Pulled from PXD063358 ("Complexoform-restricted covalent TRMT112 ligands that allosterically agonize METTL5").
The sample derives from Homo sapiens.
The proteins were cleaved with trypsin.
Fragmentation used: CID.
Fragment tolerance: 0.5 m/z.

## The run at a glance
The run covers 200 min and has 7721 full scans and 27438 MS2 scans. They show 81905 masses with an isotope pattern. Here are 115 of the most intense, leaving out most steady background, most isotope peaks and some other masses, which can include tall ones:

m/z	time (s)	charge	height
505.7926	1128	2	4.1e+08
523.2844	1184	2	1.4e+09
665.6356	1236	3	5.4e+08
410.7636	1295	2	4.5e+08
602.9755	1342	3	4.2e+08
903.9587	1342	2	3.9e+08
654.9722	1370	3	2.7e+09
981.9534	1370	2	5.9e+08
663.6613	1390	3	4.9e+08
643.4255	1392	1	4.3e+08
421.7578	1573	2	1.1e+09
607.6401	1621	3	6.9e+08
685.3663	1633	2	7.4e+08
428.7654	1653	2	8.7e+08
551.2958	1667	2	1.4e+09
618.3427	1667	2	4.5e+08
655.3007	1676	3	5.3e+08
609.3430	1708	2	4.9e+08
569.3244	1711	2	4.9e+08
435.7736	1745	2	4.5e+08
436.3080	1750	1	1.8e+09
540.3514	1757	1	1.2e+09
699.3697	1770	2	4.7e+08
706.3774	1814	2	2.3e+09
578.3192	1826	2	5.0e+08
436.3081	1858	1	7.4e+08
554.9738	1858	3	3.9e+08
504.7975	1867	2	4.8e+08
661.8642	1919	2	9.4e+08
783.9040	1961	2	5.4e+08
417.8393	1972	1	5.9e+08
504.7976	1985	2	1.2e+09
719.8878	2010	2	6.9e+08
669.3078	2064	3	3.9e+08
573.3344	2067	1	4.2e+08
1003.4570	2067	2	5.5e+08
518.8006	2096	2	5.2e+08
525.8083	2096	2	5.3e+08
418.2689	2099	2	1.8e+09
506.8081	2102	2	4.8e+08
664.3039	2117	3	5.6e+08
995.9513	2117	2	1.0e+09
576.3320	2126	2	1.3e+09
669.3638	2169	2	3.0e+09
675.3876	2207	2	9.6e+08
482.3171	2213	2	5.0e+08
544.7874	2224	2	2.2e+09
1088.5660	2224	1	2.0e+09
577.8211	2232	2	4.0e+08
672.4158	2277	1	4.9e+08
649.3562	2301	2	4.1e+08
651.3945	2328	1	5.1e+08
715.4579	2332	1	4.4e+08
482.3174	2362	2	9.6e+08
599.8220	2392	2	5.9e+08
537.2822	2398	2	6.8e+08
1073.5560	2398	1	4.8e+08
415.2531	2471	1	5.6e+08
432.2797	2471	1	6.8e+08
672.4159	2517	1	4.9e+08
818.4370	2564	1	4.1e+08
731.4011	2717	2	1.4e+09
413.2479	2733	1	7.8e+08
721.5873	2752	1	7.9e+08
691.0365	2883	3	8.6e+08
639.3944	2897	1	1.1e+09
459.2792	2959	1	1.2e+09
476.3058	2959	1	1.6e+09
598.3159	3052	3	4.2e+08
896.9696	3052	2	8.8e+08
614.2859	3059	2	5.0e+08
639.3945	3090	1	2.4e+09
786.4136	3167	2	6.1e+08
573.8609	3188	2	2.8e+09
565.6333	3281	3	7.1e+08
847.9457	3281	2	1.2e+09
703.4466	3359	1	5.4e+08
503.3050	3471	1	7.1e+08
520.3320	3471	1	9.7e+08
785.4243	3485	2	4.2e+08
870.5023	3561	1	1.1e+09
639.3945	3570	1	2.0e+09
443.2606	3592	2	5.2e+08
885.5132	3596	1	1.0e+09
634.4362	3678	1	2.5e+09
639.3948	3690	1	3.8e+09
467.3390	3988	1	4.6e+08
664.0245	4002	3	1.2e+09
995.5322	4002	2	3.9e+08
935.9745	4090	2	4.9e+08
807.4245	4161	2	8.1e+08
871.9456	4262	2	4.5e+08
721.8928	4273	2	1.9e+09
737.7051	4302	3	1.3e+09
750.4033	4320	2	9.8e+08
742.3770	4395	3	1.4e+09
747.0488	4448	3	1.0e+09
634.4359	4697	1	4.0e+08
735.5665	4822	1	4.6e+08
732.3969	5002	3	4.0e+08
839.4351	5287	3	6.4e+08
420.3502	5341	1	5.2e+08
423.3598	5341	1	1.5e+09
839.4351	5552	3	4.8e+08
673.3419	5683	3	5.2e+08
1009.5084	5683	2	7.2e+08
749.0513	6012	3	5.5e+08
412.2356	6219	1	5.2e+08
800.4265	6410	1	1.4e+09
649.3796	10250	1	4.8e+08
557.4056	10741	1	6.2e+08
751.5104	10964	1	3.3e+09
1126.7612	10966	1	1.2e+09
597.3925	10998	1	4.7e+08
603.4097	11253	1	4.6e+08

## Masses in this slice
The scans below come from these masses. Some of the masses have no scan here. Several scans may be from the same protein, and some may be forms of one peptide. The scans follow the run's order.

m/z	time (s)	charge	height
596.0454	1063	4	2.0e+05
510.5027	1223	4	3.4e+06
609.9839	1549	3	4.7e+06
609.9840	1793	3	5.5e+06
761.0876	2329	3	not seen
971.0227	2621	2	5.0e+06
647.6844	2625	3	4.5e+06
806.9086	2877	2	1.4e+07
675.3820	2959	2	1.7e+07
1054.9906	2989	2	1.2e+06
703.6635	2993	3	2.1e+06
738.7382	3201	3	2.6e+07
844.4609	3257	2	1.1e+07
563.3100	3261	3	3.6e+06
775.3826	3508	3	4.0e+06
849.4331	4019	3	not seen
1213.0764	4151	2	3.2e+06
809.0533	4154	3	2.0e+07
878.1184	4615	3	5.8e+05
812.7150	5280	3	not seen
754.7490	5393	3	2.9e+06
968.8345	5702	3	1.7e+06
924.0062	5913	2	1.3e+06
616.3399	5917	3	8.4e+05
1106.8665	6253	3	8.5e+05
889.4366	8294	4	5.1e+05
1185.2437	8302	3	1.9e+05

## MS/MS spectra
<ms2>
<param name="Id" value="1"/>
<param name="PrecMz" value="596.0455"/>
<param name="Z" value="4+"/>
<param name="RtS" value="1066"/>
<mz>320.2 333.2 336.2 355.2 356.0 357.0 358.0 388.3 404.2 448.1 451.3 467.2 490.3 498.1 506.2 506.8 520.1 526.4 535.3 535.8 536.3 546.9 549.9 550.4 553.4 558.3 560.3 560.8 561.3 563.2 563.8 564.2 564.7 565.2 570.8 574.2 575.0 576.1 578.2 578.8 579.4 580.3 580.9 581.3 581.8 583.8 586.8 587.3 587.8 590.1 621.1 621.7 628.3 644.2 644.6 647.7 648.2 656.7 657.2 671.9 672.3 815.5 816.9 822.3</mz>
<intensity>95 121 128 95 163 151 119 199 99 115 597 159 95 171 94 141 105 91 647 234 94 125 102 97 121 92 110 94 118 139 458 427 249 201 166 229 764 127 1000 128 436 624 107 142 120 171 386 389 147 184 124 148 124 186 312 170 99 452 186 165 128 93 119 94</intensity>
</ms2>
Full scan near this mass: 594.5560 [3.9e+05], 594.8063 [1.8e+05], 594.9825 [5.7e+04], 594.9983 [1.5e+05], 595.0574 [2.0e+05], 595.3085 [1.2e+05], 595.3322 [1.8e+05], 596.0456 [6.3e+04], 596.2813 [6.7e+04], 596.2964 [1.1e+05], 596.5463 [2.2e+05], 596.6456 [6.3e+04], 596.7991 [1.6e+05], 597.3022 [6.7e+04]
First choice: NHAGSPGC(cam)EESDAGK(tmtpro)EK(tmtpro)
ID confidence: 99%
Source protein: Caspase-2 (CASP2, P42575)
Peak annotations: 451.3 [y_1]; 580.3 [y_2]; 535.3 [y_4++]; 467.2 [b_5]; 564.2 [b_6]; 563.8 [b_11++]; 656.7 [b_13++]; 644.6 [b_16+++]

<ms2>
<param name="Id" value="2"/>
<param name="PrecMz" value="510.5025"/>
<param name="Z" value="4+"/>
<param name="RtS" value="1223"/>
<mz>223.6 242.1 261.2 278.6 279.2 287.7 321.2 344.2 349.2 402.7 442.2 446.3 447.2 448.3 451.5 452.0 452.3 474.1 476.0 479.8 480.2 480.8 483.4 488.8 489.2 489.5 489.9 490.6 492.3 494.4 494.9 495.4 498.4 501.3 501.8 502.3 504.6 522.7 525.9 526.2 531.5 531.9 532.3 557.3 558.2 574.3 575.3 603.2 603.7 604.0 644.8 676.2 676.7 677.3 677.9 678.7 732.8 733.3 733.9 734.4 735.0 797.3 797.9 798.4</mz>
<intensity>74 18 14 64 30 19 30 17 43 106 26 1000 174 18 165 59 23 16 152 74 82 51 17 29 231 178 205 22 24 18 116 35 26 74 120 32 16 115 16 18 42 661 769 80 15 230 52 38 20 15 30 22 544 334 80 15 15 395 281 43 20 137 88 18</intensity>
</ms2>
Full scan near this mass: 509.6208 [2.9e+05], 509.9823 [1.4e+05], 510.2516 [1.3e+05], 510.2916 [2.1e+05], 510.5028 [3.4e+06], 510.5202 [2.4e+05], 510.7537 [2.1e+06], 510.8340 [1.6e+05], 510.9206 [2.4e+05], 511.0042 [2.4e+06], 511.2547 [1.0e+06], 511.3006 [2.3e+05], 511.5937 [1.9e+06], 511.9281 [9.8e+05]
First choice: (tmtpro)-HSM(ox)REEDFIQPSSR
ID confidence: 99%
Source protein: Protein-tyrosine kinase 2-beta (PTK2B, Q14289)
Peak annotations: 349.2 [y_3]; 446.3 [y_4]; 574.3 [y_5]; 442.2 [b_1]; 676.2 [b_3]; 603.2 [b_7++]; 402.7 [b_7+++]; 676.7 [b_8++]; 733.3 [b_9++]; 489.5 [b_9+++]; 797.3 [b_10++]; 532.3 [b_10+++]; 557.3 [y_5-NH3]; 501.3 [a_2]; 447.2 [y_4 iso1]; 558.2 [y_5-NH3 iso1]; 575.3 [y_5 iso1]

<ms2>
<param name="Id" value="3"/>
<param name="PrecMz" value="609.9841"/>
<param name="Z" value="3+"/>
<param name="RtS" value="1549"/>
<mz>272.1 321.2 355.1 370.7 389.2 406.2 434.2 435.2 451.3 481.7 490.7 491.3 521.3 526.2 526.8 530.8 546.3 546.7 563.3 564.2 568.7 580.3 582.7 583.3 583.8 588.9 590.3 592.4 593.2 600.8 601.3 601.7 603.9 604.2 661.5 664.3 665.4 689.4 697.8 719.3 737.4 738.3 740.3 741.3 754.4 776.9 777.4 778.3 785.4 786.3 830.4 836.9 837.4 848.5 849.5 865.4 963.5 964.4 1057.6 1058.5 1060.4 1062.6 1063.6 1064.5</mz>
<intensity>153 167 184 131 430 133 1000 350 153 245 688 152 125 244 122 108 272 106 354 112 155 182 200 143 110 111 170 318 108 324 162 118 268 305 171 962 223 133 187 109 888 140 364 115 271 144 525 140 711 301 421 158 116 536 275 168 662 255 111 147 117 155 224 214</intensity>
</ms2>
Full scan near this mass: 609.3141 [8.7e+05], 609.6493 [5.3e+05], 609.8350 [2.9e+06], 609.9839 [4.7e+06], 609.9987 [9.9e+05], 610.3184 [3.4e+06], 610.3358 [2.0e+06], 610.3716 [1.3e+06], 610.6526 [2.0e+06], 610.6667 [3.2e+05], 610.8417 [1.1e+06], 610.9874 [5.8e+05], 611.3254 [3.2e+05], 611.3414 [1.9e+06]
First choice: ESSEK(tmtpro)DALTQYPR
ID confidence: 99%
Source protein: Transcription regulator protein BACH2 (BACH2, Q9BYV9)
Peak annotations: 272.1 [y_2]; 435.2 [y_3]; 563.3 [y_4]; 664.3 [y_5]; 777.4 [y_6]; 389.2 [y_6++]; 848.5 [y_7]; 963.5 [y_8]; 865.4 [b_5]; 490.7 [b_6++]; 526.2 [b_7++]; 582.7 [b_8++]; 546.3 [y_4-NH3]; 837.4 [a_5]; 604.2 [prec-H2O+++]; 564.2 [y_4 iso1]; 665.4 [y_5 iso1]; 778.3 [y_6 iso1]; 849.5 [y_7 iso1]; 964.4 [y_8 iso1]

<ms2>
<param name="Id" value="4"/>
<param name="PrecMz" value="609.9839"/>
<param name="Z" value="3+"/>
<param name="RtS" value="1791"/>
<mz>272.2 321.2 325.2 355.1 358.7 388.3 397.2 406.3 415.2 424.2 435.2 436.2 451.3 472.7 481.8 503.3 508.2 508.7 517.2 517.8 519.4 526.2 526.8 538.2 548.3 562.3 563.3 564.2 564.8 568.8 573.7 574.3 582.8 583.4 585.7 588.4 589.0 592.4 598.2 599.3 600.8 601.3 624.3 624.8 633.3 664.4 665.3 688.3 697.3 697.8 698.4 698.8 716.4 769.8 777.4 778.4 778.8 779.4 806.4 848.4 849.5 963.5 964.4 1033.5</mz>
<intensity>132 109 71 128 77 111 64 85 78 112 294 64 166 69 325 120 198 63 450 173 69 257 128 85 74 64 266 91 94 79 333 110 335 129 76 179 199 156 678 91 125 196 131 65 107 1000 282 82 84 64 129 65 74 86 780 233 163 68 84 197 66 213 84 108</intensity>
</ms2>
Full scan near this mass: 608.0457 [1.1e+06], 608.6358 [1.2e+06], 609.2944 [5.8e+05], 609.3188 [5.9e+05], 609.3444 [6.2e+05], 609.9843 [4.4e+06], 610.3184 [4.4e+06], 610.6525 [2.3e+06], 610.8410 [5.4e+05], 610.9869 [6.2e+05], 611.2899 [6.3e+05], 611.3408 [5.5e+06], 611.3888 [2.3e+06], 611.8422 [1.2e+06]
The same precursor as scan 3, but 4 min later. The peaks in common include scan 3's b_8++, y_2, y_3, y_4, y_5, y_6, y_7 and y_8.
First choice: ESSEK(tmtpro)DALTQYPR
ID confidence: 99%
Source protein: Transcription regulator protein BACH2 (BACH2, Q9BYV9)
Peak annotations: 272.2 [y_2]; 435.2 [y_3]; 563.3 [y_4]; 664.4 [y_5]; 777.4 [y_6]; 848.4 [y_7]; 963.5 [y_8]; 698.4 [y_9++]; 806.4 [y_11++]; 526.2 [b_7++]; 582.8 [b_8++]; 633.3 [b_9++]; 697.3 [b_10++]; 778.8 [b_11++]; 415.2 [b_4-H2O]; 1033.5 [b_7-H2O]; 517.2 [b_7-H2O++]; 573.7 [b_8-H2O++]; 624.3 [b_9-H2O++]; 481.8 [b_6-H2O++ or y_8++]; 436.2 [y_3 iso1]; 564.2 [y_4 iso1]; 665.3 [y_5 iso1]; 778.4 [y_6 iso1]; 849.5 [y_7 iso1]; 964.4 [y_8 iso1]

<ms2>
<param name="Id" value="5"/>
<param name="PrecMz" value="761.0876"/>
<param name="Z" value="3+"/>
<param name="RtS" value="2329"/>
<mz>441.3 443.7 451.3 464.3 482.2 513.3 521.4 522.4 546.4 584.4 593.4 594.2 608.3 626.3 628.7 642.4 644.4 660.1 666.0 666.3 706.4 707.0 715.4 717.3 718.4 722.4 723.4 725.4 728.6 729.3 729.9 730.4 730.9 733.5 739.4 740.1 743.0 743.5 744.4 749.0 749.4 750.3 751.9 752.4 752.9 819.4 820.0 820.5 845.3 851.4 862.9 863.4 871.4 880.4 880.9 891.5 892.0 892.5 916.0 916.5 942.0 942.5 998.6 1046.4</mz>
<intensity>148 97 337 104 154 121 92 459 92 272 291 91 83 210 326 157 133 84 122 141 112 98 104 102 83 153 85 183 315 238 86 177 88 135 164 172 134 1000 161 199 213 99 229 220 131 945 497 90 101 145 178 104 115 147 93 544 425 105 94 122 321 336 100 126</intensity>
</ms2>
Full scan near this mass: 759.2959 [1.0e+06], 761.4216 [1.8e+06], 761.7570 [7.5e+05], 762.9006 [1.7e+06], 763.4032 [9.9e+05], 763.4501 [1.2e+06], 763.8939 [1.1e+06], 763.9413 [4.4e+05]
First choice: EGVLTGSPEQK(tmtpro)EEAAK(tmtpro)
ID confidence: 99%
Source protein: Stalled ribosome sensor GCN1 (GCN1, Q92616)
Peak annotations: 451.3 [y_1]; 522.4 [y_2]; 593.4 [y_3]; 722.4 [y_4]; 851.4 [y_5]; 819.4 [y_9++]; 862.9 [y_10++]; 891.5 [y_11++]; 942.0 [y_12++]; 628.7 [y_12+++]; 644.4 [b_7]; 880.4 [b_14++]; 916.0 [b_15++]; 482.2 [b_5-H2O]; 626.3 [b_7-H2O]; 998.6 [b_10 or y_13++]; 594.2 [y_3 iso1]; 723.4 [y_4 iso1]

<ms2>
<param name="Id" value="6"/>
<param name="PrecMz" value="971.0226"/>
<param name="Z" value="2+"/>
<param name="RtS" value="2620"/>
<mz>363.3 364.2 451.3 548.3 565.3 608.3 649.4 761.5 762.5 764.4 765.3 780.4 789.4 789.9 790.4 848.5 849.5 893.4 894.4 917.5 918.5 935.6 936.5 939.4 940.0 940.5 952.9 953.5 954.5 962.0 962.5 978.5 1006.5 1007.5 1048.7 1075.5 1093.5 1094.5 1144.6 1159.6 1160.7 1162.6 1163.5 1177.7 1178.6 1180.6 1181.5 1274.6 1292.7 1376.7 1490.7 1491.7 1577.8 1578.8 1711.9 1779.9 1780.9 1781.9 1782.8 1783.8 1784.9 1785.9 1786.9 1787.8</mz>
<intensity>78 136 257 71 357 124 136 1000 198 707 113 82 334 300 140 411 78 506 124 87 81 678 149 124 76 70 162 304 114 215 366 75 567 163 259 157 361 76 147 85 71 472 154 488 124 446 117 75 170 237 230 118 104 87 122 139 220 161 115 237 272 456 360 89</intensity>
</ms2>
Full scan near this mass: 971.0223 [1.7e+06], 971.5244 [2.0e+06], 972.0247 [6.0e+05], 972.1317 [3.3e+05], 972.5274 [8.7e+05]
First choice: (tmtpro)-SQEDEISSPVNK(tmtpro)
ID confidence: 99%
Source protein: Telomere-associated protein RIF1 (RIF1, Q5UIP0)
Peak annotations: 451.3 [y_1]; 565.3 [y_2]; 761.5 [y_4]; 848.5 [y_5]; 935.6 [y_6]; 1048.7 [y_7]; 1177.7 [y_8]; 1292.7 [y_9]; 649.4 [b_3]; 764.4 [b_4]; 893.4 [b_5]; 1006.5 [b_6]; 1093.5 [b_7]; 1180.6 [b_8]; 1376.7 [b_10]; 1490.7 [b_11]; 548.3 [y_2-NH3]; 917.5 [y_6-H2O]; 1159.6 [y_8-H2O]; 1274.6 [y_9-H2O]; 1075.5 [b_7-H2O]; 1162.6 [b_8-H2O]; 364.2 [a_1]; 978.5 [a_6]; 962.5 [prec-H2O++]; 762.5 [y_4 iso1]; 765.3 [b_4 iso1]; 849.5 [y_5 iso1]; 894.4 [b_5 iso1]; 936.5 [y_6 iso1]; 1007.5 [b_6 iso1]; 1094.5 [b_7 iso1]; 1178.6 [y_8 iso1]; 1181.5 [b_8 iso1]; 1491.7 [b_11 iso1]

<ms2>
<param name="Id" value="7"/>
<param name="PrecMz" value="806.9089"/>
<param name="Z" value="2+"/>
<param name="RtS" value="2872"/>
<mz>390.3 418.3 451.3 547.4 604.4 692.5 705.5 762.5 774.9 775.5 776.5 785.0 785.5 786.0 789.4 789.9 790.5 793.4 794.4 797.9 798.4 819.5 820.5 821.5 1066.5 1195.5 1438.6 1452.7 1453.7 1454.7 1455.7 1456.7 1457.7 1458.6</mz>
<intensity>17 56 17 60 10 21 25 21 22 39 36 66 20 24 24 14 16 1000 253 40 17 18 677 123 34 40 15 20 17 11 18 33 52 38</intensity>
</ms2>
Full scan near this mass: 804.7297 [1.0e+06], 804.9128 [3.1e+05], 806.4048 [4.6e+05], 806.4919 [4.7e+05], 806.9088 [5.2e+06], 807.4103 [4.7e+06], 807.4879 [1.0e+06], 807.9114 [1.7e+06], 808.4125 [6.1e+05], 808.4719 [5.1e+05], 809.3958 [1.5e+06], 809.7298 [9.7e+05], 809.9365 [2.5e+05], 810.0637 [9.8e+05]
First choice: (tmtpro)-LEGTDPGTFSER
ID confidence: 99%
Source protein: Transcription regulator protein BACH2 (BACH2, Q9BYV9)
Peak annotations: 793.4 [y_7]; 1066.5 [y_10]; 1195.5 [y_11]; 418.3 [b_1]; 547.4 [b_2]; 604.4 [b_3]; 705.5 [b_4]; 820.5 [b_5]; 1438.6 [b_11]; 775.5 [y_7-H2O]; 390.3 [a_1]; 797.9 [prec-H2O++]; 794.4 [y_7 iso1]; 821.5 [b_5 iso1]

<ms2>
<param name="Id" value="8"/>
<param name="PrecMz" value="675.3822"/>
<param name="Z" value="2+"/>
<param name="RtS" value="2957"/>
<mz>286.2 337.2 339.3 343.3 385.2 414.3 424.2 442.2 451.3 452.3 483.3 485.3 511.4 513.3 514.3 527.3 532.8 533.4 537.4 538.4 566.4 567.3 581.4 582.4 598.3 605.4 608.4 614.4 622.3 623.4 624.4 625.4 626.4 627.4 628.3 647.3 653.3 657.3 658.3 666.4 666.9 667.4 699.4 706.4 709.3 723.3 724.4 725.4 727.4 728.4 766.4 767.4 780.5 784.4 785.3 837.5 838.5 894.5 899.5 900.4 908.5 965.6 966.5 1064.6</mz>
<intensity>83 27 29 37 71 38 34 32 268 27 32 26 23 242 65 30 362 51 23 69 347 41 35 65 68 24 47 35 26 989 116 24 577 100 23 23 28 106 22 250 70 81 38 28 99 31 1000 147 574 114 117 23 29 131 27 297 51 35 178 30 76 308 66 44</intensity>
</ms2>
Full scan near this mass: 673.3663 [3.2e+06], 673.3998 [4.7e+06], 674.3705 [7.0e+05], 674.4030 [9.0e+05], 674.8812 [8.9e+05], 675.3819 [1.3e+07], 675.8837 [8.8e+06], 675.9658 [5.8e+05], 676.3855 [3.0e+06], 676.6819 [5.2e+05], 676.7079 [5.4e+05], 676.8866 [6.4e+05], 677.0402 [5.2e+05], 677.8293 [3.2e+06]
First choice: NVEINLESK(tmtpro)
ID confidence: 70%
Could also be: another sequence or form [30%]
Source protein: Telomere-associated protein RIF1 (RIF1, Q5UIP0), if the peptide is right
Peak annotations: 451.3 [y_1]; 538.4 [y_2]; 780.5 [y_4]; 894.5 [y_5]; 343.3 [b_3]; 899.5 [b_8]; 784.4 [a_7]; 452.3 [y_1 iso1]; 900.4 [b_8 iso1]

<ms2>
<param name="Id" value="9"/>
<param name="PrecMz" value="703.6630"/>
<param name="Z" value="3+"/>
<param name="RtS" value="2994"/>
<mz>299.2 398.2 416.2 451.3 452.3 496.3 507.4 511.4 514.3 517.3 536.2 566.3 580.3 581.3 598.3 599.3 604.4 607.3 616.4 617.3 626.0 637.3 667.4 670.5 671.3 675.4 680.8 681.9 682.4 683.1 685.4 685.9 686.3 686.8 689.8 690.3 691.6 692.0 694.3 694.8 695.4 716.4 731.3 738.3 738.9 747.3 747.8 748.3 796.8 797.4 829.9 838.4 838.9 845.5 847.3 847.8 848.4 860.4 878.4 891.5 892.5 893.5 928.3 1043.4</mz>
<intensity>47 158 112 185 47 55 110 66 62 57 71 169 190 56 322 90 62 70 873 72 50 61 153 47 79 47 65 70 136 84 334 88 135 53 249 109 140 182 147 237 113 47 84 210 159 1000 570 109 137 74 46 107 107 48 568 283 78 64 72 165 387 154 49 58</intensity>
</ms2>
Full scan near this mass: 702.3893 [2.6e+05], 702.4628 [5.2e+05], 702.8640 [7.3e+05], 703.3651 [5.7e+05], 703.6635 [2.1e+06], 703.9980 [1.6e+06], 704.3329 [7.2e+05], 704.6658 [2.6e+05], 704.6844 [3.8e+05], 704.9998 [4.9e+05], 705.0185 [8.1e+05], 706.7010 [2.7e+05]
First choice: SQTVTVDFC(cam)QEM(ox)TDK(tmtpro)
ID confidence: 99%
Source protein: Transcription regulator protein BACH2 (BACH2, Q9BYV9)
Peak annotations: 451.3 [y_1]; 566.3 [y_2]; 667.4 [y_3]; 689.8 [y_8++]; 747.3 [y_9++]; 796.8 [y_10++]; 847.3 [y_11++]; 416.2 [b_4]; 517.3 [b_5]; 731.3 [b_7]; 878.4 [b_8]; 829.9 [b_14++]; 299.2 [b_3-H2O]; 398.2 [b_4-H2O]; 598.3 [b_6-H2O]; 616.4 [b_6 or y_7++]; 452.3 [y_1 iso1]

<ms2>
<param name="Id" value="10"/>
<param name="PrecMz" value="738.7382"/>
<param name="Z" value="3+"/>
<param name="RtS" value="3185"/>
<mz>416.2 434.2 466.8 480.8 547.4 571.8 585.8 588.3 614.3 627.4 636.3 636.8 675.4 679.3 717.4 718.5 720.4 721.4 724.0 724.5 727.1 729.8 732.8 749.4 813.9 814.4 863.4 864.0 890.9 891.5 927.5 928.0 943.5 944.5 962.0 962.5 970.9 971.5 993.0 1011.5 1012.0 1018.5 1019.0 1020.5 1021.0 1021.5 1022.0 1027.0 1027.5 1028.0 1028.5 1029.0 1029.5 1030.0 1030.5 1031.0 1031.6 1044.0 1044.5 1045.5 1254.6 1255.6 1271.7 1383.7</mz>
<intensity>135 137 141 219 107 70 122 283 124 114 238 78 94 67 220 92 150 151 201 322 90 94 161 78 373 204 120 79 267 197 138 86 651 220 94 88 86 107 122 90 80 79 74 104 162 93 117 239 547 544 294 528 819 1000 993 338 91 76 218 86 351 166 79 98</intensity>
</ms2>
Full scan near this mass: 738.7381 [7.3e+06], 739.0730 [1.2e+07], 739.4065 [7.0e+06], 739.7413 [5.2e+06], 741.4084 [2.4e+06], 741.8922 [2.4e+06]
First choice: (tmtpro)-ELQREPLTPEEVQSVR
ID confidence: 99%
Source protein: Anamorsin (CIAPIN1, Q6FI81)
Peak annotations: 588.3 [y_5]; 717.4 [y_6]; 943.5 [y_8]; 1044.5 [y_9]; 1254.6 [y_11]; 1383.7 [y_12]; 890.9 [y_15++]; 434.2 [b_1]; 547.4 [b_2]; 675.4 [b_3]; 416.2 [b_4++]; 480.8 [b_5++]; 585.8 [b_7++]; 1271.7 [b_8]; 636.3 [b_8++]; 749.4 [b_10++]; 813.9 [b_11++]; 863.4 [b_12++]; 927.5 [b_13++]; 970.9 [b_14++]; 1021.0 [b_15++]; 1011.5 [b_15-H2O++]; 732.8 [prec-H2O+++]; 718.5 [y_6 iso1]; 944.5 [y_8 iso1]; 1045.5 [y_9 iso1]; 1255.6 [y_11 iso1]

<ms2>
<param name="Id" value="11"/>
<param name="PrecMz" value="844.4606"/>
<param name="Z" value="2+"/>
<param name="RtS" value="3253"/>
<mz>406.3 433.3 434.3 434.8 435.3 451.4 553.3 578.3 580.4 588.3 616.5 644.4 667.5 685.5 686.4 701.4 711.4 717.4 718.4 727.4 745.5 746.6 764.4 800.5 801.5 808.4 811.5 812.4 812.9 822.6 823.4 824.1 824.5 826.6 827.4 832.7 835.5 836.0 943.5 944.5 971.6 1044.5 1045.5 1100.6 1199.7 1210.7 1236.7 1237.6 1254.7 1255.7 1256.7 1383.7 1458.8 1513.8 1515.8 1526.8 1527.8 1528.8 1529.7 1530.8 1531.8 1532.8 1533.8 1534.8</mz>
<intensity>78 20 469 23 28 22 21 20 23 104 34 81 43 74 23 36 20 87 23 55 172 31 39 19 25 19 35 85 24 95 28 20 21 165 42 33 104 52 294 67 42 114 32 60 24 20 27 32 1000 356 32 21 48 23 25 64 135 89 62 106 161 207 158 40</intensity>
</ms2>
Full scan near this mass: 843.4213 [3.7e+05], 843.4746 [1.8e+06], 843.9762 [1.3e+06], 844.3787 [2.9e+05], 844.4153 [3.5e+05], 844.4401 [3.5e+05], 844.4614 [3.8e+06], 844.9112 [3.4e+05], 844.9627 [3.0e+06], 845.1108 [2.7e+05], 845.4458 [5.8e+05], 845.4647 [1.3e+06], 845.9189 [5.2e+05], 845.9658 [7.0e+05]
Compared with scan 10, the neutral mass is about 526.29 Da lighter. The peaks in common include that scan's b_1, y_5, y_6, y_8, y_9 and y_11. Moved by the same mass: scan 10's b_8 to 745.5 (b_4 here).
First choice: (tmtpro)-EPLTPEEVQSVR
ID confidence: 99%
Source protein: Anamorsin (CIAPIN1, Q6FI81)
Peak annotations: 588.3 [y_5]; 717.4 [y_6]; 943.5 [y_8]; 1044.5 [y_9]; 1254.7 [y_11]; 434.3 [b_1]; 644.4 [b_3]; 745.5 [b_4]; 971.6 [b_6]; 1100.6 [b_7]; 1199.7 [b_8]; 1513.8 [b_11]; 1236.7 [y_11-H2O]; 1237.6 [y_11-NH3]; 727.4 [b_4-H2O]; 406.3 [a_1]; 616.5 [a_3]; 835.5 [prec-H2O++]; 718.4 [y_6 iso1]; 746.6 [b_4 iso1]; 944.5 [y_8 iso1]; 1045.5 [y_9 iso1]; 1255.7 [y_11 iso1]

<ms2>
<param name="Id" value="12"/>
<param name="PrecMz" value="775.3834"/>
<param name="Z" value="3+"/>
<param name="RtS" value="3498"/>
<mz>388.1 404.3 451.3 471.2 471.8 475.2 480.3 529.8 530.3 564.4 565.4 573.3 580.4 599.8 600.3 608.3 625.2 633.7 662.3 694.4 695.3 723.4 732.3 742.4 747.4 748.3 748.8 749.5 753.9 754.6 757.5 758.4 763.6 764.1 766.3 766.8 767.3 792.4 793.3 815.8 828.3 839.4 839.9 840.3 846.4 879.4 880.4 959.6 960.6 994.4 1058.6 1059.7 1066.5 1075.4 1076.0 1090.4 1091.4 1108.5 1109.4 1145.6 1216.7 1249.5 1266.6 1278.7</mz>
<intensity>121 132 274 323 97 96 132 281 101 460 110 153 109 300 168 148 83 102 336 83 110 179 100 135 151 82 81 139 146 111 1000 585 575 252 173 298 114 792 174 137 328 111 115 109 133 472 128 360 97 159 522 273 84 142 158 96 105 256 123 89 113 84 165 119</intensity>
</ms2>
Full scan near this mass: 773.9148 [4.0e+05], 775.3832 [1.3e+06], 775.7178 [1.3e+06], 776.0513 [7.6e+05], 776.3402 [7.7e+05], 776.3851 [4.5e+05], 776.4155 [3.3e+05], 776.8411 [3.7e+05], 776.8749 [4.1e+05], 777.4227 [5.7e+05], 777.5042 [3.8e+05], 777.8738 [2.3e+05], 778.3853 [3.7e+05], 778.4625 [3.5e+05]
First choice: (tmtpro)-ELDPSLVSANDSPSGM(ox)QTR
ID confidence: 99%
Source protein: Telomere-associated protein RIF1 (RIF1, Q5UIP0)
Peak annotations: 404.3 [y_3]; 608.3 [y_5]; 695.3 [y_6]; 792.4 [y_7]; 879.4 [y_8]; 994.4 [y_9]; 1108.5 [y_10]; 1266.6 [y_12]; 633.7 [y_12++]; 662.3 [b_3]; 846.4 [b_5]; 959.6 [b_6]; 1058.6 [b_7]; 1145.6 [b_8]; 1216.7 [b_9]; 723.4 [b_11++]; 766.8 [b_12++]; 1075.4 [b_18++]; 1091.4 [y_10-NH3]; 1249.5 [y_12-NH3]; 599.8 [b_9-H2O++]; 1066.5 [b_18-H2O++]; 793.3 [y_7 iso1]; 880.4 [y_8 iso1]; 960.6 [b_6 iso1]; 1059.7 [b_7 iso1]; 1109.4 [y_10 iso1]

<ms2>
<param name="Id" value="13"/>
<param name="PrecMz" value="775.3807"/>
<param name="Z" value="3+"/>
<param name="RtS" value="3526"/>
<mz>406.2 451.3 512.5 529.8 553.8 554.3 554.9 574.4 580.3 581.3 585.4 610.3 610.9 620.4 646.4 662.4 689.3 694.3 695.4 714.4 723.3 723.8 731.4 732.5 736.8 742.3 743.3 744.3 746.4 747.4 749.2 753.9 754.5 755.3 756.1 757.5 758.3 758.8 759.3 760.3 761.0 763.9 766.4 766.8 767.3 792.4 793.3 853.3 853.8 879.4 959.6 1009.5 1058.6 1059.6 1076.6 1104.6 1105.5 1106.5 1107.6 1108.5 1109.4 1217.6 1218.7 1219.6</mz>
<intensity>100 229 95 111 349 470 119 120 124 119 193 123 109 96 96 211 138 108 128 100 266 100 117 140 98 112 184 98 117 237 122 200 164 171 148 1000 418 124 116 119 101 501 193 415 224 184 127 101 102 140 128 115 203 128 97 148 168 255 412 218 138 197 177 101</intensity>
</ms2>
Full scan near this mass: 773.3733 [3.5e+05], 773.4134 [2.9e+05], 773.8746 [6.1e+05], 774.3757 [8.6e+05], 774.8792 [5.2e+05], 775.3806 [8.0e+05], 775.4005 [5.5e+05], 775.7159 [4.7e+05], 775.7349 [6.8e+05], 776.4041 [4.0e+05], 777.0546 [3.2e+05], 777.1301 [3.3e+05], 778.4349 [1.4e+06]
The same precursor as scan 12 and at about the same time. Recurring here: that scan's b_3, b_6, b_7, b_11++, b_12++, y_6, y_7 and y_8.
First choice: (tmtpro)-ELDPSLVSANDSPSGM(ox)QTR
ID confidence: 90%
Source protein: Telomere-associated protein RIF1 (RIF1, Q5UIP0)
Peak annotations: 695.4 [y_6]; 792.4 [y_7]; 879.4 [y_8]; 662.4 [b_3]; 959.6 [b_6]; 1058.6 [b_7]; 723.3 [b_11++]; 766.8 [b_12++]; 406.2 [a_1]; 1059.6 [b_7 iso1]

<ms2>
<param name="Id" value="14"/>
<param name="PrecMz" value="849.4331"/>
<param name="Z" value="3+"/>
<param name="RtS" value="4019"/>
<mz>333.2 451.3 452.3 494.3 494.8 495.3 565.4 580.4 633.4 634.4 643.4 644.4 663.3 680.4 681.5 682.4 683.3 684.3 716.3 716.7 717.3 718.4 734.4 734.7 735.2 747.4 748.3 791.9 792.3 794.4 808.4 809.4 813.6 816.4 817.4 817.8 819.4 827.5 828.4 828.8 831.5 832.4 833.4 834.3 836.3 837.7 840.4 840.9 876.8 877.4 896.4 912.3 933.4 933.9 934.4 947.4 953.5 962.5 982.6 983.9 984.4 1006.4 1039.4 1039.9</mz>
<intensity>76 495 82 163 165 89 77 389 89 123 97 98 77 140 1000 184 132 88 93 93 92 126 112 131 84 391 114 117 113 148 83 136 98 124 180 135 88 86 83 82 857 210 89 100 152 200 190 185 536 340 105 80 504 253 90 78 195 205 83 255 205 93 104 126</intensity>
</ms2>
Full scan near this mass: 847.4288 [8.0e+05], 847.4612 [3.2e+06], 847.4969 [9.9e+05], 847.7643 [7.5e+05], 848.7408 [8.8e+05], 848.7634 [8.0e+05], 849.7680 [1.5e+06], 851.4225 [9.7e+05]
First choice: (tmtpro)-SNQISQC(cam)ESEDLGITEK(tmtpro)
ID confidence: 99%
Source protein: Protein TASOR 2 (TASOR2, Q5VWN6)
Peak annotations: 451.3 [y_1]; 580.4 [y_2]; 681.5 [y_3]; 794.4 [y_4]; 634.4 [b_3]; 747.4 [b_4]; 962.5 [b_6]; 734.4 [b_10++]; 791.9 [b_11++]; 876.8 [b_13++]; 933.4 [b_14++]; 983.9 [b_15++]; 663.3 [y_3-H2O]; 452.3 [y_1 iso1]; 682.4 [y_3 iso1]; 748.3 [b_4 iso1]

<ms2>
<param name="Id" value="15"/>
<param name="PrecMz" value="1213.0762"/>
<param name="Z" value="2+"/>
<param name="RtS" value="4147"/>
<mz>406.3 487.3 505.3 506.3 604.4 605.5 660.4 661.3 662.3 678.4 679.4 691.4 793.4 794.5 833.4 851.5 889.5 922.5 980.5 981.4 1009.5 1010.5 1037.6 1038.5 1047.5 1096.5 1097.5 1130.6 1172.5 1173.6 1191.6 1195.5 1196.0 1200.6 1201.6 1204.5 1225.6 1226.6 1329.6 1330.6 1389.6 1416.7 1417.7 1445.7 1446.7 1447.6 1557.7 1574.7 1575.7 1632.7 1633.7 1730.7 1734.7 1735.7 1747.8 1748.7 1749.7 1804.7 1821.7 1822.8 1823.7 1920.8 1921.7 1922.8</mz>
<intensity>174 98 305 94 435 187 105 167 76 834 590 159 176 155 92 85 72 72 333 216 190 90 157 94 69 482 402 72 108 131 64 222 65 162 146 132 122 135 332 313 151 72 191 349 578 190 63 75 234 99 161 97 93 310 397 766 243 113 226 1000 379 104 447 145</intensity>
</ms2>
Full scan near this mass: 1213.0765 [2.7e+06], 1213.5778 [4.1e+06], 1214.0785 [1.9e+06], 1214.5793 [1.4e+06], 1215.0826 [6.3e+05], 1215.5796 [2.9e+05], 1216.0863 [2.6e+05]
First choice: (tmtpro)-TVVSC(cam)EGYESSEDQYVLR
ID confidence: 99%
Source protein: Store-operated calcium entry-associated regulatory factor (SARAF, Q96BY9)
Peak annotations: 678.4 [y_5]; 793.4 [y_6]; 922.5 [y_7]; 1009.5 [y_8]; 1096.5 [y_9]; 1225.6 [y_10]; 1445.7 [y_12]; 1574.7 [y_13]; 1734.7 [y_14]; 1821.7 [y_15]; 1920.8 [y_16]; 406.3 [b_1]; 505.3 [b_2]; 604.4 [b_3]; 691.4 [b_4]; 851.5 [b_5]; 980.5 [b_6]; 1037.6 [b_7]; 1200.6 [b_8]; 1329.6 [b_9]; 1416.7 [b_10]; 1632.7 [b_12]; 1747.8 [b_13]; 660.4 [y_5-H2O]; 661.3 [y_5-NH3]; 1557.7 [y_13-NH3]; 1804.7 [y_15-NH3]; 487.3 [b_2-H2O]; 833.4 [b_5-H2O]; 1172.5 [a_8]; 506.3 [b_2 iso1]; 605.5 [b_3 iso1]; 662.3 [y_5-NH3 iso1]; 981.4 [b_6 iso1]; 1038.5 [b_7 iso1]; 1097.5 [y_9 iso1]; 1201.6 [b_8 iso1]; 1330.6 [b_9 iso1]

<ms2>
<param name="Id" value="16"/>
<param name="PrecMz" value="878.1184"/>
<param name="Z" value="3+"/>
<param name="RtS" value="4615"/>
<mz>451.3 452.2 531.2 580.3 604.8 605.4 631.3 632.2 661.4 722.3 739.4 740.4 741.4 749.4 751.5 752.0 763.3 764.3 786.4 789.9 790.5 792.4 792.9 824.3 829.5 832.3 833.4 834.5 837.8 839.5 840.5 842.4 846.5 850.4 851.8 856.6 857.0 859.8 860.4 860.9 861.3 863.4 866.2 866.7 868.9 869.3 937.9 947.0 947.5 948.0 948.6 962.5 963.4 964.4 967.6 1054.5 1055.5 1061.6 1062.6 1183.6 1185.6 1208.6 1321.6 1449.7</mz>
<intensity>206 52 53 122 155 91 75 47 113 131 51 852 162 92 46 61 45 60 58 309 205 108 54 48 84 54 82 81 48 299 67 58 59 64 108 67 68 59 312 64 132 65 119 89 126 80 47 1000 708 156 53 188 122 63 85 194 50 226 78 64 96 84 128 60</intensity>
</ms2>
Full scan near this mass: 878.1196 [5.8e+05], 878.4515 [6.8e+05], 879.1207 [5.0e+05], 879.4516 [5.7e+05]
First choice: (tmtpro)-ETDVNVVM(ox)LQESQVC(cam)EK(tmtpro)
ID confidence: 99%
Source protein: Nuclear envelope integral membrane protein 1 (NEMP1, O14524)
Peak annotations: 451.3 [y_1]; 580.3 [y_2]; 740.4 [y_3]; 839.5 [y_4]; 967.6 [y_5]; 1054.5 [y_6]; 1183.6 [y_7]; 786.4 [y_10++]; 749.4 [b_4]; 863.4 [b_5]; 962.5 [b_6]; 1061.6 [b_7]; 1208.6 [b_8]; 604.8 [b_8++]; 1321.6 [b_9]; 661.4 [b_9++]; 1449.7 [b_10]; 789.9 [b_11++]; 833.4 [b_12++]; 947.0 [b_14++]; 722.3 [y_3-H2O]; 846.5 [b_5-NH3]; 452.2 [y_1 iso1]; 741.4 [y_3 iso1]; 840.5 [y_4 iso1]; 963.4 [b_6 iso1]; 1055.5 [y_6 iso1]; 1062.6 [b_7 iso1]

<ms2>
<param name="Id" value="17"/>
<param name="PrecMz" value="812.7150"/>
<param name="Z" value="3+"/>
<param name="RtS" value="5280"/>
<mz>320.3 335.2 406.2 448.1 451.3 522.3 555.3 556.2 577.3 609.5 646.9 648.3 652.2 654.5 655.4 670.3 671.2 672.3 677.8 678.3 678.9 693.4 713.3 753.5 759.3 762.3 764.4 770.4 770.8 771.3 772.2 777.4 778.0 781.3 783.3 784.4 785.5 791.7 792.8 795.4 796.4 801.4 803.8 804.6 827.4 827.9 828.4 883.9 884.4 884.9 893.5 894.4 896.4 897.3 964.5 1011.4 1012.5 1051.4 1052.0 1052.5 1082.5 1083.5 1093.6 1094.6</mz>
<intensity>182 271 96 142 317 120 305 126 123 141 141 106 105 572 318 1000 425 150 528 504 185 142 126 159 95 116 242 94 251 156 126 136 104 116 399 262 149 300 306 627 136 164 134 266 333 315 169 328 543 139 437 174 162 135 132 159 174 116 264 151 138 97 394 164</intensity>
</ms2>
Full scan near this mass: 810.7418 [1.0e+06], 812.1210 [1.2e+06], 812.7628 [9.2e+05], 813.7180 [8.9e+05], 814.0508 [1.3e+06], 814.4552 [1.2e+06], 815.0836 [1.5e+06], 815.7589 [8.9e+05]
First choice: (tmtpro)-TSSLAEAENM(ox)ADLIDGYC(cam)R
ID confidence: 99%
Source protein: Protein-tyrosine kinase 2-beta (PTK2B, Q14289)
Peak annotations: 335.2 [y_2]; 555.3 [y_4]; 670.3 [y_5]; 783.3 [y_6]; 896.4 [y_7]; 1011.4 [y_8]; 1082.5 [y_9]; 406.2 [b_1]; 693.4 [b_4]; 764.4 [b_5]; 893.5 [b_6]; 964.5 [b_7]; 1093.6 [b_8]; 677.8 [b_10++]; 713.3 [b_11++]; 770.8 [b_12++]; 827.4 [b_13++]; 884.4 [b_14++]; 1051.4 [b_17++]; 652.2 [y_5-H2O]; 556.2 [y_4 iso1]; 671.2 [y_5 iso1]; 784.4 [y_6 iso1]; 894.4 [b_6 iso1]; 1083.5 [y_9 iso1]; 1094.6 [b_8 iso1]

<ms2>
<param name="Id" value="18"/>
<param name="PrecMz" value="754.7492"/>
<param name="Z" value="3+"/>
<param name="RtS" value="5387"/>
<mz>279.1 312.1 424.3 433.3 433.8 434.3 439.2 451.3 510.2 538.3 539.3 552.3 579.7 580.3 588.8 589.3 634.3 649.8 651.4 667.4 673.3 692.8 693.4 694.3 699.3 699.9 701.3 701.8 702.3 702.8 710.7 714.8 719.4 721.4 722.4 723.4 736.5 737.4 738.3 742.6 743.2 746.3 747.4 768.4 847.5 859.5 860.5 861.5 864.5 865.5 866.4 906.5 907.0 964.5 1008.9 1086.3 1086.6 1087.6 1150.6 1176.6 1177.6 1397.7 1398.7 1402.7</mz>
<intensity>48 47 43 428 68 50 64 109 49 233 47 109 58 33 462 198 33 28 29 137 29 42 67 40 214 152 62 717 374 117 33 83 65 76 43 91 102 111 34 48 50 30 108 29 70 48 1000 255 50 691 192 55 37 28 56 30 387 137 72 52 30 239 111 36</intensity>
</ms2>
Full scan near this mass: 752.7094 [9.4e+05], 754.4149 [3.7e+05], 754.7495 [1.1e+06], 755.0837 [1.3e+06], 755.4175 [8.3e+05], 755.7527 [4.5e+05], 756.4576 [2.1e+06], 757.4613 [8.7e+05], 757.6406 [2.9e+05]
First choice: (tmtpro)-EEALLPEPDVPTDTK(tmtpro)
ID confidence: 99%
Source protein: Transcription regulator protein BACH2 (BACH2, Q9BYV9)
Peak annotations: 451.3 [y_1]; 552.3 [y_2]; 667.4 [y_3]; 768.4 [y_4]; 865.5 [y_5]; 964.5 [y_6]; 1176.6 [y_8]; 588.8 [y_8++]; 1402.7 [y_10]; 701.8 [y_10++]; 634.3 [b_3]; 747.4 [b_4]; 860.5 [b_5]; 1086.6 [b_7]; 649.8 [b_9++]; 1397.7 [b_10]; 699.3 [b_10++]; 692.8 [y_10-H2O++]; 433.3 [y_1-H2O or y_5++]; 861.5 [b_5 iso1]; 866.4 [y_5 iso1]; 1087.6 [b_7 iso1]; 1177.6 [y_8 iso1]; 1398.7 [b_10 iso1]

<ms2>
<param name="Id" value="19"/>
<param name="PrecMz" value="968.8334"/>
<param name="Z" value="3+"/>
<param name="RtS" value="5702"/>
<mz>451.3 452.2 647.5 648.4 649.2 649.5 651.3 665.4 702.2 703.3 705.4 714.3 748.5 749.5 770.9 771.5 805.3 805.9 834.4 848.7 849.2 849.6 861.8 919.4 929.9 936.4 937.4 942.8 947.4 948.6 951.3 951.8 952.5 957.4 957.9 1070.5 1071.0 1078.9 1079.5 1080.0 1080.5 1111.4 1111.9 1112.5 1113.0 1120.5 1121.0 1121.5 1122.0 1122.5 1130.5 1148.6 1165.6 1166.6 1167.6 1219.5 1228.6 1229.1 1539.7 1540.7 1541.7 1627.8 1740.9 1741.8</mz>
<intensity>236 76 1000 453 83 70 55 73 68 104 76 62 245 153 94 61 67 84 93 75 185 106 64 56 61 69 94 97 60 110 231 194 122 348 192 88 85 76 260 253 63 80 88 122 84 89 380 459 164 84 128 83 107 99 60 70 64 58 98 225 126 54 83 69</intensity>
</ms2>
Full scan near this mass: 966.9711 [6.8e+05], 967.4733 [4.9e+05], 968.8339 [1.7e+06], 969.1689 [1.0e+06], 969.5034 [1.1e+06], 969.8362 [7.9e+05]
First choice: (tmtpro)-EVATEEFNSDISLSDNTTPVK(tmtpro)
ID confidence: 90%
Source protein: Telomere-associated protein RIF1 (RIF1, Q5UIP0)
Peak annotations: 451.3 [y_1]; 647.5 [y_3]; 748.5 [y_4]; 849.6 [y_5]; 1165.6 [y_8]; 834.4 [b_5]; 714.3 [b_10++]; 1539.7 [b_11]; 1079.5 [b_17++]; 1148.6 [y_8-NH3]; 1121.0 [b_18-H2O++]; 1070.5 [b_17-H2O++ or b_17-NH3++]; 452.2 [y_1 iso1]; 648.4 [y_3 iso1]; 749.5 [y_4 iso1]; 1166.6 [y_8 iso1]

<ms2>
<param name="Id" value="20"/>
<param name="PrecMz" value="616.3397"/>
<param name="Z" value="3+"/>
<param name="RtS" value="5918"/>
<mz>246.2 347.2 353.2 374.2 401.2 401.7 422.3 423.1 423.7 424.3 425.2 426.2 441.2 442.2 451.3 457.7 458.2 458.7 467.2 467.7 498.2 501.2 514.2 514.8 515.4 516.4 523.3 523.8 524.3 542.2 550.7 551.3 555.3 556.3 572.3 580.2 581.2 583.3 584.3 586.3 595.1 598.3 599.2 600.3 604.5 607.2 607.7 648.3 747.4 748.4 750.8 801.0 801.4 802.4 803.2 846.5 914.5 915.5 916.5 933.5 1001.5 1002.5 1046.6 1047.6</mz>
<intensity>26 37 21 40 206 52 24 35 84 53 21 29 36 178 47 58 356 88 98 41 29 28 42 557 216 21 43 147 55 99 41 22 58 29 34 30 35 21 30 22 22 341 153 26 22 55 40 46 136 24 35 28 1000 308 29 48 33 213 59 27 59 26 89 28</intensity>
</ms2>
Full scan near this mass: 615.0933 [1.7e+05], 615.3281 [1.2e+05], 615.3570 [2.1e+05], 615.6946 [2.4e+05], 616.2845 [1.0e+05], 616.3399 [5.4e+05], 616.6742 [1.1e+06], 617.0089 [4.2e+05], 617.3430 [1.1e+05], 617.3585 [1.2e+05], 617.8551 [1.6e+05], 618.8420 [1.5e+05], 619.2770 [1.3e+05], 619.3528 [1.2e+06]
First choice: (tmtpro)-N(deam)DLVVSLPEEVTAR
ID confidence: 95%
Source protein: Transcription regulator protein BACH2 (BACH2, Q9BYV9)
Peak annotations: 246.2 [y_2]; 347.2 [y_3]; 401.2 [y_7++]; 914.5 [y_8]; 458.2 [y_8++]; 1001.5 [y_9]; 501.2 [y_9++]; 648.3 [b_3]; 747.4 [b_4]; 846.5 [b_5]; 423.7 [b_5++]; 933.5 [b_6]; 467.2 [b_6++]; 1046.6 [b_7]; 523.8 [b_7++]; 915.5 [b_6-H2O]; 514.8 [b_7-H2O++]; 542.2 [y_10-NH3++ or y_10-H2O++]; 801.4 [y_7 or b_12++]; 748.4 [b_4 iso1]; 1002.5 [y_9 iso1]; 1047.6 [b_7 iso1]

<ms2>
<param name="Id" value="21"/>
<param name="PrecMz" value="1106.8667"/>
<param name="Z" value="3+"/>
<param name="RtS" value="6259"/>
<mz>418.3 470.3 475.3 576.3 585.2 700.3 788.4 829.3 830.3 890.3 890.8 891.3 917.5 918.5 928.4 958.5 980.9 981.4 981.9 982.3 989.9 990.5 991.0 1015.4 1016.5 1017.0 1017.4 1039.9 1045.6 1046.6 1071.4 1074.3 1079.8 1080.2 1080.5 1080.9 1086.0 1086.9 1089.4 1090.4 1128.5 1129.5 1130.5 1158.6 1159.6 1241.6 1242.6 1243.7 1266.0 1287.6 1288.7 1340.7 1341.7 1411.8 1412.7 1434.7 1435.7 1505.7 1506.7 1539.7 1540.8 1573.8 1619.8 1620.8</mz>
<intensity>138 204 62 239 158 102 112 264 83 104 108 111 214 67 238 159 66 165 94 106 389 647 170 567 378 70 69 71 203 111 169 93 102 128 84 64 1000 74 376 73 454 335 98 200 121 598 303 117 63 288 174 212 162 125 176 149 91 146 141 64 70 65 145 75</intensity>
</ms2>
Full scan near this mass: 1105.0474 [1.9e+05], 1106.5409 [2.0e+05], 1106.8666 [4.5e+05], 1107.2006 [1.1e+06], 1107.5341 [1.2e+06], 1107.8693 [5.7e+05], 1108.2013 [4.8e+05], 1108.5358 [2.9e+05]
First choice: (tmtpro)-LGTPDEQLEM(ox)ANC(cam)QAVILSVEDDTGHR
ID confidence: 99%
Source protein: Stalled ribosome sensor GCN1 (GCN1, Q92616)
Peak annotations: 470.3 [y_4]; 585.2 [y_5]; 700.3 [y_6]; 829.3 [y_7]; 928.4 [y_8]; 1015.4 [y_9]; 1128.5 [y_10]; 1241.6 [y_11]; 1340.7 [y_12]; 1411.8 [y_13]; 1539.7 [y_14]; 1266.0 [y_22++]; 418.3 [b_1]; 475.3 [b_2]; 576.3 [b_3]; 788.4 [b_5]; 917.5 [b_6]; 1045.6 [b_7]; 1158.6 [b_8]; 1287.6 [b_9]; 1434.7 [b_10]; 1505.7 [b_11]; 1619.8 [b_12]; 890.8 [b_13++]; 989.9 [b_15++]; 1039.9 [b_16++]; 980.9 [b_15-H2O++]; 830.3 [y_7 iso1]; 918.5 [b_6 iso1]; 1046.6 [b_7 iso1]; 1129.5 [y_10 iso1]; 1159.6 [b_8 iso1]; 1242.6 [y_11 iso1]; 1288.7 [b_9 iso1]; 1341.7 [y_12 iso1]; 1435.7 [b_10 iso1]; 1506.7 [b_11 iso1]; 1540.8 [y_14 iso1]; 1620.8 [b_12 iso1]

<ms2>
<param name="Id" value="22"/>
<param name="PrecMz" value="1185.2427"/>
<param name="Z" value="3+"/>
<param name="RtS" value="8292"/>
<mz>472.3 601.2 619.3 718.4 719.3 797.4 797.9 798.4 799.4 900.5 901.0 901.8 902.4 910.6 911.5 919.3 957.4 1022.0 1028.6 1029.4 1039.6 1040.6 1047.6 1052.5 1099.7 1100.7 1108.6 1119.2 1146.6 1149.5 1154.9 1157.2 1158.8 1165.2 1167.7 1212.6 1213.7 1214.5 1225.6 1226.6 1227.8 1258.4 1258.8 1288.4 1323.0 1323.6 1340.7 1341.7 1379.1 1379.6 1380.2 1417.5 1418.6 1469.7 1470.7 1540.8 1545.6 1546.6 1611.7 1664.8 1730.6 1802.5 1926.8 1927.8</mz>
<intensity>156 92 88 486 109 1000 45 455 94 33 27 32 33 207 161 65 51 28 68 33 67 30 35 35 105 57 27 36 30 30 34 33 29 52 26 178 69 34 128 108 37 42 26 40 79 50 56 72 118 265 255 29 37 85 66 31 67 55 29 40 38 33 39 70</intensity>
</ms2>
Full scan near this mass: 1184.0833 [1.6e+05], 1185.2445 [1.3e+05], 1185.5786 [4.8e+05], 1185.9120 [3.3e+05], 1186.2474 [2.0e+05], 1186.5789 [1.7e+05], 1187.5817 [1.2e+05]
First choice: (tmtpro)-EGGAVPAAAALGAEADDDSADGLWELPVEPAER
ID confidence: 90%
Source protein: tRNA-uridine aminocarboxypropyltransferase 2 (DTWD2, Q8NBA8)
Peak annotations: 472.3 [y_4]; 601.2 [y_5]; 797.4 [y_7]; 910.6 [y_8]; 1039.6 [y_9]; 1225.6 [y_10]; 619.3 [b_4]; 718.4 [b_5]; 957.4 [b_8]; 1028.6 [b_9]; 1212.6 [b_11]; 1340.7 [b_13]; 1469.7 [b_14]; 1540.8 [b_15]; 1108.6 [b_22++]; 1165.2 [b_23++]; 1379.6 [b_26++]; 1099.7 [b_10 or b_22-H2O++]; 719.3 [b_5 iso1]; 1029.4 [b_9 iso1]; 1040.6 [y_9 iso1]; 1213.7 [b_11 iso1]; 1226.6 [y_10 iso1]; 1470.7 [b_14 iso1]

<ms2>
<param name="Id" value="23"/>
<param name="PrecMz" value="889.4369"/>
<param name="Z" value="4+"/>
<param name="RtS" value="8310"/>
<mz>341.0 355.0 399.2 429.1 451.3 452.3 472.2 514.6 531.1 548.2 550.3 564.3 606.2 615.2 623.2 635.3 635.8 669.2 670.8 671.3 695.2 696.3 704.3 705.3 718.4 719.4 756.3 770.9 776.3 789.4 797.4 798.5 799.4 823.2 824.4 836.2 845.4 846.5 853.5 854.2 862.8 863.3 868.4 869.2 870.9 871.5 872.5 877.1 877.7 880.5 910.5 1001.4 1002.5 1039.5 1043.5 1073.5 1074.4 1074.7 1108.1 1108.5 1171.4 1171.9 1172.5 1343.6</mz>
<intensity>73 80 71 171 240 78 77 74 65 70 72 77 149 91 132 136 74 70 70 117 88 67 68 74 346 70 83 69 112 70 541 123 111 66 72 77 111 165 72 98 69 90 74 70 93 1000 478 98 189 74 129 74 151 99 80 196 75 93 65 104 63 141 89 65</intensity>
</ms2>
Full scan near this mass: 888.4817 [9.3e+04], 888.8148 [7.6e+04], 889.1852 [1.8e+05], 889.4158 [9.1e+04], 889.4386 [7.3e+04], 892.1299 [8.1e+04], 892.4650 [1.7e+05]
First choice: (tmtpro)-EGGAVPAAAALGAEADDDSADGLWELPVEPAER as its M+1 isotope
ID confidence: 90%
Source protein: tRNA-uridine aminocarboxypropyltransferase 2 (DTWD2, Q8NBA8)
Peak annotations: 472.2 [y_4]; 797.4 [y_7]; 910.5 [y_8]; 1039.5 [y_9]; 1171.9 [y_22++]; 548.2 [b_3]; 718.4 [b_5]; 635.3 [b_12++]; 1108.5 [b_22++]; 868.4 [b_7-H2O]; 877.1 [b_17-H2O++]; 719.4 [b_5 iso1]; 798.5 [y_7 iso1]

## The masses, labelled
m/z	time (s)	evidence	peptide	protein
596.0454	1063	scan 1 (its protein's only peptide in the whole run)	NHAGSPGC(cam)EESDAGK(tmtpro)EK(tmtpro)	CASP2 (rests on one peptide)
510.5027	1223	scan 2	(tmtpro)-HSM(ox)REEDFIQPSSR	PTK2B
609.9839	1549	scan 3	ESSEK(tmtpro)DALTQYPR	BACH2
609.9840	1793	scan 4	ESSEK(tmtpro)DALTQYPR	BACH2
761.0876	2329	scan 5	EGVLTGSPEQK(tmtpro)EEAAK(tmtpro)	GCN1
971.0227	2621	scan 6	(tmtpro)-SQEDEISSPVNK(tmtpro)	RIF1
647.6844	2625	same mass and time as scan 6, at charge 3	(tmtpro)-SQEDEISSPVNK(tmtpro)	RIF1
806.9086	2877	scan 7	(tmtpro)-LEGTDPGTFSER	BACH2
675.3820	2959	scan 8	NVEINLESK(tmtpro) (uncertain)	RIF1, if the peptide is right
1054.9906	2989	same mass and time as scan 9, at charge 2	SQTVTVDFC(cam)QEM(ox)TDK(tmtpro)	BACH2
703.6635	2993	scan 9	SQTVTVDFC(cam)QEM(ox)TDK(tmtpro)	BACH2
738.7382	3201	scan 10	(tmtpro)-ELQREPLTPEEVQSVR	CIAPIN1
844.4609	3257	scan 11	(tmtpro)-EPLTPEEVQSVR	CIAPIN1
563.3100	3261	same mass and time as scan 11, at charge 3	(tmtpro)-EPLTPEEVQSVR	CIAPIN1
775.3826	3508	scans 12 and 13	(tmtpro)-ELDPSLVSANDSPSGM(ox)QTR	RIF1
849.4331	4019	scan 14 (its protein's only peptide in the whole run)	(tmtpro)-SNQISQC(cam)ESEDLGITEK(tmtpro)	TASOR2 (rests on one peptide)
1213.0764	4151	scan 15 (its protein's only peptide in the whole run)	(tmtpro)-TVVSC(cam)EGYESSEDQYVLR	SARAF (rests on one peptide)
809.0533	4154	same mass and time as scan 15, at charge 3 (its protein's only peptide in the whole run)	(tmtpro)-TVVSC(cam)EGYESSEDQYVLR	SARAF (rests on one peptide)
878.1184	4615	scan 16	(tmtpro)-ETDVNVVM(ox)LQESQVC(cam)EK(tmtpro)	NEMP1
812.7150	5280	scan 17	(tmtpro)-TSSLAEAENM(ox)ADLIDGYC(cam)R	PTK2B
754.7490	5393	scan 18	(tmtpro)-EEALLPEPDVPTDTK(tmtpro)	BACH2
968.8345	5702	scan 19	(tmtpro)-EVATEEFNSDISLSDNTTPVK(tmtpro)	RIF1
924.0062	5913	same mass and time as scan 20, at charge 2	(tmtpro)-N(deam)DLVVSLPEEVTAR	BACH2
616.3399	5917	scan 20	(tmtpro)-N(deam)DLVVSLPEEVTAR	BACH2
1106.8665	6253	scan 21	(tmtpro)-LGTPDEQLEM(ox)ANC(cam)QAVILSVEDDTGHR	GCN1
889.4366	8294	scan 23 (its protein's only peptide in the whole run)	(tmtpro)-EGGAVPAAAALGAEADDDSADGLWELPVEPAER as its M+1 isotope	DTWD2 (rests on one peptide)
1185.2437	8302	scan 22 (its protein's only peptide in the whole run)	(tmtpro)-EGGAVPAAAALGAEADDDSADGLWELPVEPAER	DTWD2 (rests on one peptide)

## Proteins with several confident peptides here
- Scans 2 and 17: 2 peptides of Protein-tyrosine kinase 2-beta (PTK2B, Q14289). These scans cover residues 335-353 and 777-790 of its 1009 residues.
- Scans 3, 4, 7, 9, 18 and 20: 5 peptides of Transcription regulator protein BACH2 (BACH2, Q9BYV9). These scans cover residues 72-85, 203-230, 796-807 and 815-829 of its 841 residues.
- Scans 5 and 21: 2 peptides of Stalled ribosome sensor GCN1 (GCN1, Q92616). These scans cover residues 2124-2150 and 2270-2285 of its 2671 residues.
- Scans 6, 12, 13 and 19: 3 peptides of Telomere-associated protein RIF1 (RIF1, Q5UIP0). These scans cover residues 1963-1983, 2150-2168 and 2189-2200 of its 2472 residues. Scan 8 may belong here too.
- Scans 10 and 11: 2 peptides of Anamorsin (CIAPIN1, Q6FI81). These scans cover residues 129-144 of its 312 residues.